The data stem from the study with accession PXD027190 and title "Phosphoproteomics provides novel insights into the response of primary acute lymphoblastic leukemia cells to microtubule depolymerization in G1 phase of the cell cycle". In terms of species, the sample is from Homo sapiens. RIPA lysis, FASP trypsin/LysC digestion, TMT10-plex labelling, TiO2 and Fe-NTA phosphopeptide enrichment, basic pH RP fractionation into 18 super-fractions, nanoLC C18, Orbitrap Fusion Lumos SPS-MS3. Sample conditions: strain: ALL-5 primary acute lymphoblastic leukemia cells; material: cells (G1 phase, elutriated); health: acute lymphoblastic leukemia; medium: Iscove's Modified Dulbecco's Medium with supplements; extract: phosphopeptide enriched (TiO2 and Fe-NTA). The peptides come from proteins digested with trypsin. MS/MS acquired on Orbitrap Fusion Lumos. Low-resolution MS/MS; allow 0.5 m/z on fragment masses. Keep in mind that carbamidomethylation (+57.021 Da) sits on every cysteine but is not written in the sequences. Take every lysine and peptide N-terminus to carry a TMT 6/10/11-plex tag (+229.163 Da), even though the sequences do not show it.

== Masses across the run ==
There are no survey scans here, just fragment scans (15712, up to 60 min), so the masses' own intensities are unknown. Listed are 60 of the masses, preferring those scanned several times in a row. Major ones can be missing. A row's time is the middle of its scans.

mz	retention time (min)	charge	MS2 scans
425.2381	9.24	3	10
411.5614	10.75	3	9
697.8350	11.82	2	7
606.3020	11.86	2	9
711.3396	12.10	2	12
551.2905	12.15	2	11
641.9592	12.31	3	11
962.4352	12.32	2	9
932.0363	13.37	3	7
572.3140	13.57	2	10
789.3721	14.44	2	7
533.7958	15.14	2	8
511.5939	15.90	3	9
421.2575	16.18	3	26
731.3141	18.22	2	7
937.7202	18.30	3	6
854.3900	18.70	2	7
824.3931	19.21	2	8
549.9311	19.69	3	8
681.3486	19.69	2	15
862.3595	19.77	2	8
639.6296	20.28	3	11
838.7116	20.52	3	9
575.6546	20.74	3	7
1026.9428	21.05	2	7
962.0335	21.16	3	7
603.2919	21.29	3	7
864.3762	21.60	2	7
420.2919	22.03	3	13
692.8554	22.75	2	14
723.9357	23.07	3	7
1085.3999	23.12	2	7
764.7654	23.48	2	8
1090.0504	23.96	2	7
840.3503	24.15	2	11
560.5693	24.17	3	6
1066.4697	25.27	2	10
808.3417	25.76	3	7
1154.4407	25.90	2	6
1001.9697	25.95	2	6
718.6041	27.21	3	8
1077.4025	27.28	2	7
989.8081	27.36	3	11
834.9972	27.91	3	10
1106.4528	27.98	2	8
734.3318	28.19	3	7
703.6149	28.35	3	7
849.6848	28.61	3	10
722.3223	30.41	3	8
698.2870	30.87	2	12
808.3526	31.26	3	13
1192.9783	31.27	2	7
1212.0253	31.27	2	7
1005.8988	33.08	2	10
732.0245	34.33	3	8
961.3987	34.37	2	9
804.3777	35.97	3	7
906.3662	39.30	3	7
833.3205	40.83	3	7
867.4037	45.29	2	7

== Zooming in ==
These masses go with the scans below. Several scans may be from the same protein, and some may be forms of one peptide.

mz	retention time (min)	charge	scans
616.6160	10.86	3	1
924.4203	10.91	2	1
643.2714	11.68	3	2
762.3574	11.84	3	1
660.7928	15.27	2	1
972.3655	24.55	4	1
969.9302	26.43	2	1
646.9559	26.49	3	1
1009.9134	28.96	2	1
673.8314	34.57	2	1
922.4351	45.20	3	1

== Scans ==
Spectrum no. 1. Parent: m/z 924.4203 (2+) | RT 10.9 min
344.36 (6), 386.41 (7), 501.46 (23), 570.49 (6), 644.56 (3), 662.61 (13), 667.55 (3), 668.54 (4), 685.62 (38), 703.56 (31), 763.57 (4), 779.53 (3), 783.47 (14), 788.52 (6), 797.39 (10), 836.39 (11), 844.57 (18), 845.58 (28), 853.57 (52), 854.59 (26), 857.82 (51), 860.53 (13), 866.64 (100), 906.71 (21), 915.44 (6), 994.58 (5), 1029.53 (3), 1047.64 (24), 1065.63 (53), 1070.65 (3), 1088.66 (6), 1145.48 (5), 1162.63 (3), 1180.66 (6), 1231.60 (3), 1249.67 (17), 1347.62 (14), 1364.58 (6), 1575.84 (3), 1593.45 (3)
Candidate: RDS(ph)DAGSSTPTTSTR 90%
Explained peaks:
m/z 386.41: b1
m/z 501.46: b2
m/z 570.49: b3-H3PO4
m/z 644.56: y6-H2O
m/z 662.61: y6
m/z 668.54: b3
m/z 685.62: b4-H3PO4
m/z 763.57: y7
m/z 783.47: b4
m/z 788.52: b14-H3PO4++
m/z 836.39: b5-H2O
m/z 915.44: precursor-H2O++
m/z 994.58: y10
m/z 1047.64: y11-H2O
m/z 1065.63: y11
m/z 1088.66: b9-H3PO4
m/z 1162.63: y12-H2O
m/z 1180.66: y12
m/z 1249.67: y13-H3PO4
m/z 1347.62: y13
m/z 1364.58: y14-H3PO4
m/z 1575.84: b14-H3PO4

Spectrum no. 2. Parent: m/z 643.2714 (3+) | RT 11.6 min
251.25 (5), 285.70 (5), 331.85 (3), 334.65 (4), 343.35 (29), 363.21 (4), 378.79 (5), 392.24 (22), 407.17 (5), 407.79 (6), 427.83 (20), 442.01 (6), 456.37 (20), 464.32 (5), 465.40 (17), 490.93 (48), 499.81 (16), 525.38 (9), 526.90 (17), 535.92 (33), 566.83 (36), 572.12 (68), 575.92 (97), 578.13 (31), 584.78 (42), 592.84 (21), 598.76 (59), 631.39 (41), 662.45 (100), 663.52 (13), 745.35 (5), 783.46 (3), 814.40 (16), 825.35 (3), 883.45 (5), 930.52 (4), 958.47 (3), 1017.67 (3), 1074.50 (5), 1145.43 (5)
Compared with scan 1, this peptide measures about 79.97 Da heavier. The peaks in common include that scan's y6. Shifted by that mass: scan 1's y10 to 1074.50, y11 to 1145.43.
Candidate: RDS(ph)DAGSST(ph)PTTSTR 90%; or RDS(ph)DAGSS(ph)TPTTSTR 5%
Explained peaks for the leading candidate:
m/z 251.25: b2++
m/z 285.70: b3-H3PO4++
m/z 331.85: y6++
m/z 334.65: b3++
m/z 343.35: b4-H3PO4++
m/z 363.21: y3
m/z 378.79: b5-H3PO4++
m/z 392.24: b4++
m/z 407.17: b6-H3PO4++
m/z 427.83: b5++
m/z 456.37: b6++
m/z 464.32: y4
m/z 465.40: y8++
m/z 490.93: b7-H2O++
m/z 499.81: b7++
m/z 584.78: b9-H3PO4++
m/z 662.45: y6
m/z 663.52: y6 13C
m/z 745.35: y7-H3PO4
m/z 825.35: y7-H2O
m/z 883.45: a6
m/z 930.52: y8
m/z 1017.67: y9
m/z 1074.50: y10
m/z 1145.43: y11

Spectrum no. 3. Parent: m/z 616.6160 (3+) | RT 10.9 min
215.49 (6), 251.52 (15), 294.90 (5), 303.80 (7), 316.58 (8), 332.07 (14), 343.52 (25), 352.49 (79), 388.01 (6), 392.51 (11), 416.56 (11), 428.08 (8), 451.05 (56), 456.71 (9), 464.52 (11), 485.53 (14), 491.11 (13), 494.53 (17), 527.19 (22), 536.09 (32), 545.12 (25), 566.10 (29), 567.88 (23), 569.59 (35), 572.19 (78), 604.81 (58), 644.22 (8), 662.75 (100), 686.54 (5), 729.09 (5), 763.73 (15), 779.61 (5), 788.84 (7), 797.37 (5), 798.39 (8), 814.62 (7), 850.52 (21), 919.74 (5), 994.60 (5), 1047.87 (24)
Relative to scan 2, the neutral mass is about 79.97 Da lighter. Shared peaks include scan 2's b2++, y4, y6 and y6++. Moved by the same mass, divided by the ion's charge: that scan's b3++ to 294.90, b4++ to 352.49, b5++ to 388.01, b6++ to 416.56, y8 to 850.52.
Candidate: RDSDAGS(ph)STPTTSTR 90%; or RDSDAGSS(ph)TPTTSTR 10%
Explained peaks for the leading candidate:
m/z 251.52: b2++
m/z 294.90: b3++
m/z 332.07: y6++
m/z 352.49: b4++
m/z 388.01: b5++
m/z 416.56: b6++
m/z 451.05: b7-H3PO4++
m/z 464.52: y4
m/z 491.11: b7-H2O++
m/z 494.53: b8-H3PO4++
m/z 545.12: b9-H3PO4++
m/z 644.22: b11-H3PO4++
m/z 662.75: y6
m/z 686.54: b4-NH3
m/z 763.73: y7
m/z 788.84: b14-H3PO4++
m/z 814.62: b6-NH3
m/z 850.52: y8
m/z 919.74: y9-H3PO4
m/z 1047.87: y11-H3PO4

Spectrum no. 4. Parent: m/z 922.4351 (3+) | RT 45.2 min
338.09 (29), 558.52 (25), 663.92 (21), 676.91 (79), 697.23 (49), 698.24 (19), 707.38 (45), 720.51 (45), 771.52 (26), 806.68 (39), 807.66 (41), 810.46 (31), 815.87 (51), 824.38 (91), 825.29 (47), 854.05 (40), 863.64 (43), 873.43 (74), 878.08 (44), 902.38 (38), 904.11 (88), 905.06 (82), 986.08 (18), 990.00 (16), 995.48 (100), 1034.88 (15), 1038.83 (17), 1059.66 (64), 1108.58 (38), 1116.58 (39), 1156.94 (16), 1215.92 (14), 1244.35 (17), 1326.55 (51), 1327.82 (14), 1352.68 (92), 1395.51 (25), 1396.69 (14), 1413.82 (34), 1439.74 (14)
Candidate: Y(ph)ISQEEGPLSPFLGQLDEDYR 55%; or YIS(ph)QEEGPLSPFLGQLDEDYR 35%
Explained peaks for the leading candidate:
m/z 338.09: y2
m/z 663.92: b9++
m/z 676.91: y11++
m/z 697.23: y5
m/z 698.24: y5 13C
m/z 707.38: b10++
m/z 720.51: y12++
m/z 810.46: y6
m/z 854.05: y15++
m/z 995.48: y8
m/z 1034.88: b16++
m/z 1059.66: b6
m/z 1108.58: y9
m/z 1116.58: b7
m/z 1156.94: b18++
m/z 1326.55: b9
m/z 1352.68: y11
m/z 1413.82: b10
m/z 1439.74: y12

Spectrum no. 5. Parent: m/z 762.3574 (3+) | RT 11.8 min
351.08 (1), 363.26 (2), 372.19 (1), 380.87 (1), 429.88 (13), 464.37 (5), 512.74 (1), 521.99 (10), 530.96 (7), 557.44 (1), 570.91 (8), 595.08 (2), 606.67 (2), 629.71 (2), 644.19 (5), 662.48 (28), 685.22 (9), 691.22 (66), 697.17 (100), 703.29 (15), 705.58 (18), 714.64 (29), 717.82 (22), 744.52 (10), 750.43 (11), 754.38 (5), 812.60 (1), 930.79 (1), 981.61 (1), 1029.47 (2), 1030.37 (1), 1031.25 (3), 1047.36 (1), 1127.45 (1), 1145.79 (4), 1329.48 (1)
Against scan 2, the neutral mass is about 357.26 Da heavier. Recurring here: scan 2's y3, y6 and y11. Shifted by that mass, divided by the ion's charge: scan 2's b2++ to 429.88 (b3++ here), b4++ to 570.91 (b5++ here).
Candidate: KRDS(ph)DAGSST(ph)PTTSTR 55%; or KRDS(ph)DAGSS(ph)TPTTSTR 15%; or KRDSDAGS(ph)ST(ph)PTTSTR 10%; or KRDS(ph)DAGS(ph)STPTTSTR 5%
Explained peaks for the leading candidate:
m/z 363.26: y3
m/z 429.88: b3++
m/z 521.99: b5-H3PO4++
m/z 570.91: b5++
m/z 629.71: b8-H3PO4++
m/z 662.48: y6
m/z 705.58: y13-H2O++
m/z 714.64: y13++
m/z 1145.79: y11

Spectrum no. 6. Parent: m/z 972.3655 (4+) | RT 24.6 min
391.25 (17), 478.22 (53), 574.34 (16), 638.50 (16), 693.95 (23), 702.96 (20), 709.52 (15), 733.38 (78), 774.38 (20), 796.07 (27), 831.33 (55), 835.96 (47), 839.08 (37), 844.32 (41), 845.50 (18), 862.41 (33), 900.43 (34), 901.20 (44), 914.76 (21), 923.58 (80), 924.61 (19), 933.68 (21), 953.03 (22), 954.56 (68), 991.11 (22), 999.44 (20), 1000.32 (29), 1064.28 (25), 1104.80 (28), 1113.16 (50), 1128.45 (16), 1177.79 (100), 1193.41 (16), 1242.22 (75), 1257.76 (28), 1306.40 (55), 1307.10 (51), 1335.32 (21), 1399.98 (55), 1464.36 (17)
Candidate: IEKEDDS(ph)EGEES(ph)EEEEEGEEEGS(ph)ESESR 75%; or IEKEDDS(ph)EGEES(ph)EEEEEGEEEGSES(ph)ESR 5%
Explained peaks for the leading candidate:
m/z 391.25: y3
m/z 478.22: y4
m/z 638.50: y11++
m/z 693.95: b8-H3PO4++
m/z 702.96: y12++
m/z 733.38: y7-H3PO4
m/z 774.38: y6
m/z 831.33: y7
m/z 835.96: b10++
m/z 862.41: y8-H3PO4
m/z 900.43: b11++
m/z 999.44: b13-H3PO4++
m/z 1064.28: b14-H3PO4++
m/z 1113.16: b14++
m/z 1128.45: b15-H3PO4++
m/z 1177.79: b15++
m/z 1242.22: b16++
m/z 1257.76: b17-H3PO4++ or b7-H3PO4
m/z 1306.40: b17++ or y12-H3PO4
m/z 1335.32: b18++
m/z 1399.98: b19++
m/z 1464.36: b20++

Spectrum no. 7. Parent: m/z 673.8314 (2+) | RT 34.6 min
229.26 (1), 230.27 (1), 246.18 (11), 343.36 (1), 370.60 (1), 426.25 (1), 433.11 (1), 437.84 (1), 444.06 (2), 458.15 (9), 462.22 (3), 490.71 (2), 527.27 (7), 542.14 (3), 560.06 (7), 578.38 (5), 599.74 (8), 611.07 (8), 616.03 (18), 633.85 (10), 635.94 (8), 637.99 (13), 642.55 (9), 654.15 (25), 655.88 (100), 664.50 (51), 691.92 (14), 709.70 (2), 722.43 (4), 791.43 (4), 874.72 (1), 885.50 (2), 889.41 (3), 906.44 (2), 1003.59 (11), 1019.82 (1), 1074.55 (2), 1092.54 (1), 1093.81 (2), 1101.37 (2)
Candidate: LDS(ph)FLSEAR 98%
Explained peaks:
m/z 246.18: y2
m/z 458.15: b2
m/z 462.22: y4
m/z 527.27: b3-H3PO4
m/z 664.50: precursor-H2O++
m/z 722.43: y6
m/z 791.43: y7-H3PO4
m/z 885.50: b5
m/z 889.41: y7
m/z 906.44: y8-H3PO4
m/z 1003.59: b7-H3PO4
m/z 1074.55: b8-H3PO4

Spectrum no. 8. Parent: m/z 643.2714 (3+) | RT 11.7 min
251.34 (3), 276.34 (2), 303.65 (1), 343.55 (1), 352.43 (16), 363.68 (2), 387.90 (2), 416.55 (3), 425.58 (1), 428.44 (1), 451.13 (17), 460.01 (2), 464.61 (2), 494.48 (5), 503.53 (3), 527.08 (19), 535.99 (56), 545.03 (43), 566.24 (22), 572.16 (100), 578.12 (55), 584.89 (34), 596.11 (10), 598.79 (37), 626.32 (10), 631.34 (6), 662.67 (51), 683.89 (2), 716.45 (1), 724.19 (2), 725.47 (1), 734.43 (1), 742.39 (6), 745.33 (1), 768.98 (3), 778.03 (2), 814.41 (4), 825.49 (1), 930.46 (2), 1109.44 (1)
Candidate: RDSDAGS(ph)ST(ph)PTTSTR 30%; or RDSDAGS(ph)STPT(ph)TSTR 20%; or RDSDAGSS(ph)T(ph)PTTSTR 10%; or RDSDAGS(ph)STPTTS(ph)TR 10%
Explained peaks for the leading candidate:
m/z 251.34: b2++
m/z 352.43: b4++
m/z 363.68: y3
m/z 387.90: b5++
m/z 416.55: b6++
m/z 451.13: b7-H3PO4++
m/z 494.48: b8-H3PO4++
m/z 578.12: y10++
m/z 584.89: b9-H3PO4++
m/z 662.67: y6

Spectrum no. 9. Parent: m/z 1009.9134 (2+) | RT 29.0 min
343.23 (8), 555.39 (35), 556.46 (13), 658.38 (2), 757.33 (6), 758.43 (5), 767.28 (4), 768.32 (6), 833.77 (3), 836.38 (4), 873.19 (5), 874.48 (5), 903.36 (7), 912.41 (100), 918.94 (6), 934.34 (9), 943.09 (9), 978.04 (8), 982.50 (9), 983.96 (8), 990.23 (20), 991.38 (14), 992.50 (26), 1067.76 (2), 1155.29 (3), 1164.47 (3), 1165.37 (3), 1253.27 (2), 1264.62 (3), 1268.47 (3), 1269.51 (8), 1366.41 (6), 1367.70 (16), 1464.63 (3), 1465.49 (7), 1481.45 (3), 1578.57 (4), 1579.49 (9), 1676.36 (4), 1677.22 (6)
Candidate: IPDPDS(ph)DDVS(ph)EVDAR 99%
Explained peaks:
m/z 343.23: b1
m/z 555.39: b3
m/z 556.46: b3 13C
m/z 658.38: y6-H3PO4
m/z 757.33: y7-H3PO4
m/z 767.28: b5
m/z 836.38: b6-H3PO4
m/z 934.34: b6
m/z 1164.47: b8
m/z 1165.37: b9-H3PO4
m/z 1269.51: y11-H3PO4
m/z 1366.41: y12-H3PO4
m/z 1367.70: y11
m/z 1464.63: y12
m/z 1481.45: y13-H3PO4
m/z 1578.57: y14-H3PO4
m/z 1579.49: y13
m/z 1676.36: y14

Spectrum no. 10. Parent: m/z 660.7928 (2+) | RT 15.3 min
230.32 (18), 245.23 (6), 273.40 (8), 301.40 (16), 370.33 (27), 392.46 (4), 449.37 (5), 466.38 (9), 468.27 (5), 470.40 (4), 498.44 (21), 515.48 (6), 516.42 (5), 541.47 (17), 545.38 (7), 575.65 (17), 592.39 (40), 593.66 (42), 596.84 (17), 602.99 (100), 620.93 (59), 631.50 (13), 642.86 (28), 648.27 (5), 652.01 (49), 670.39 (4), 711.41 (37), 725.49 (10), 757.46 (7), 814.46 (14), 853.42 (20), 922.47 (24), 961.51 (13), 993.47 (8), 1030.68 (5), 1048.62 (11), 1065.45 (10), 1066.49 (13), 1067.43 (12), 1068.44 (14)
Candidate: AS(ph)QDGSGFSR 95%
Explained peaks:
m/z 245.23: y2-NH3
m/z 273.40: a1
m/z 301.40: b1
m/z 370.33: b2-H3PO4
m/z 392.46: y3-NH3
m/z 449.37: y4-NH3
m/z 466.38: y4
m/z 468.27: b2
m/z 498.44: b3-H3PO4
m/z 652.01: precursor-H2O++
m/z 670.39: b5-H3PO4
m/z 711.41: b4
m/z 725.49: y7
m/z 757.46: b6-H3PO4
m/z 814.46: b7-H3PO4
m/z 853.42: y8
m/z 922.47: y9-H3PO4
m/z 961.51: b8-H3PO4
m/z 1048.62: b9-H3PO4

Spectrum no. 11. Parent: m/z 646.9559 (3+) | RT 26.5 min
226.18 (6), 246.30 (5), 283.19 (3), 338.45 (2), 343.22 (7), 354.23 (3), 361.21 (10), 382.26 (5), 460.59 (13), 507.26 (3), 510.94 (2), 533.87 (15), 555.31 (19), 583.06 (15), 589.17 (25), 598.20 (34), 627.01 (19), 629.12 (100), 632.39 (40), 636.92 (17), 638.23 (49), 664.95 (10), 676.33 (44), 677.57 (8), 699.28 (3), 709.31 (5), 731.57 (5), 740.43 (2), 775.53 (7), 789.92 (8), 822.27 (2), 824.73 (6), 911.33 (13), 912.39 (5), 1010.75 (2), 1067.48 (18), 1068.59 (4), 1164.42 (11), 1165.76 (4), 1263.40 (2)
Candidate: IPDPDS(ph)DDVSEVDAR 99%
Explained peaks:
m/z 246.30: y2
m/z 361.21: y3
m/z 533.87: b8-H3PO4++
m/z 555.31: b3
m/z 583.06: b8++
m/z 589.17: y5
m/z 627.01: b10-H3PO4++
m/z 632.39: b9++
m/z 676.33: y6
m/z 740.43: b11++
m/z 775.53: y7
m/z 789.92: b12++ or y14-H2O++
m/z 1164.42: b8
m/z 1263.40: b9

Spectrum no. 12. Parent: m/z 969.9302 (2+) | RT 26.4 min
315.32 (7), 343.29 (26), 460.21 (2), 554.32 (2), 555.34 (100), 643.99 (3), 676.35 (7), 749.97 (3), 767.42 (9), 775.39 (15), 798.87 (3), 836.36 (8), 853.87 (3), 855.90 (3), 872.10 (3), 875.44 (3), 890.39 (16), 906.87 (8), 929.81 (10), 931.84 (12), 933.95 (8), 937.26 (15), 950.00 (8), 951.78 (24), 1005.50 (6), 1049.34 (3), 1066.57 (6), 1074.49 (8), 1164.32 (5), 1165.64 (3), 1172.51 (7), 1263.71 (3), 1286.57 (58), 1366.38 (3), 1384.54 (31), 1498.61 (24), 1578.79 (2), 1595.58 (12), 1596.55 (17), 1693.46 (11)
The same neutral mass as scan 11, in a different charge state and at about the same time. Shared peaks include scan 11's b3, b9, y6 and y7.
Candidate: IPDPDS(ph)DDVSEVDAR 99%
Explained peaks:
m/z 315.32: a1
m/z 343.29: b1
m/z 460.21: y4
m/z 555.34: b3
m/z 643.99: y12-H3PO4++
m/z 676.35: y6
m/z 749.97: y14-H3PO4++
m/z 767.42: b5
m/z 775.39: y7
m/z 798.87: y14++
m/z 836.36: b6-H3PO4
m/z 890.39: y8
m/z 1005.50: y9
m/z 1049.34: b7
m/z 1066.57: b8-H3PO4
m/z 1074.49: y10-H3PO4
m/z 1165.64: b9-H3PO4
m/z 1172.51: y10
m/z 1263.71: b9
m/z 1286.57: y12-H3PO4
m/z 1366.38: y12-H2O
m/z 1384.54: y12
m/z 1498.61: y14-H3PO4
m/z 1578.79: b12
m/z 1596.55: y14

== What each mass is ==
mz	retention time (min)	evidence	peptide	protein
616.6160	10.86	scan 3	RDSDAGS(ph)STPTTSTR (site uncertain)	SMARCA4
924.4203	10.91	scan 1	RDS(ph)DAGSSTPTTSTR	SMARCA4
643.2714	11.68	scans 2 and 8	RDS(ph)DAGSST(ph)PTTSTR (site uncertain)	SMARCA4
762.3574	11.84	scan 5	KRDS(ph)DAGSST(ph)PTTSTR (site uncertain)	SMARCA4
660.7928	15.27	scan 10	AS(ph)QDGSGFSR	ZNF318
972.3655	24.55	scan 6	IEKEDDS(ph)EGEES(ph)EEEEEGEEEGS(ph)ESESR (site uncertain)	SMARCA4
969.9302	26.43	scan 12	IPDPDS(ph)DDVSEVDAR	SMARCA4
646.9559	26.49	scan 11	IPDPDS(ph)DDVSEVDAR	SMARCA4
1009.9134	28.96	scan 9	IPDPDS(ph)DDVS(ph)EVDAR	SMARCA4
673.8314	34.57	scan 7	LDS(ph)FLSEAR	ZNF318
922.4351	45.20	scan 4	Y(ph)ISQEEGPLSPFLGQLDEDYR (site uncertain)	ZNF318

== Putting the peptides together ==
- Scans 1, 2, 3, 5, 6, 9, 11 and 12: 4 peptides of SWI/SNF-related matrix-associated actin-dependent regulator of chromatin subfamily A member 4 (SMARCA4, P51532). These scans cover residues 690-704, 1414-1429 and 1564-1591 of its 1647 residues. Scan 8 may belong here too.
- Scans 4, 7 and 10: 3 peptides of Zinc finger protein 318 (ZNF318, Q5VUA4). These scans cover residues 205-225, 500-509 and 1867-1875 of its 2279 residues.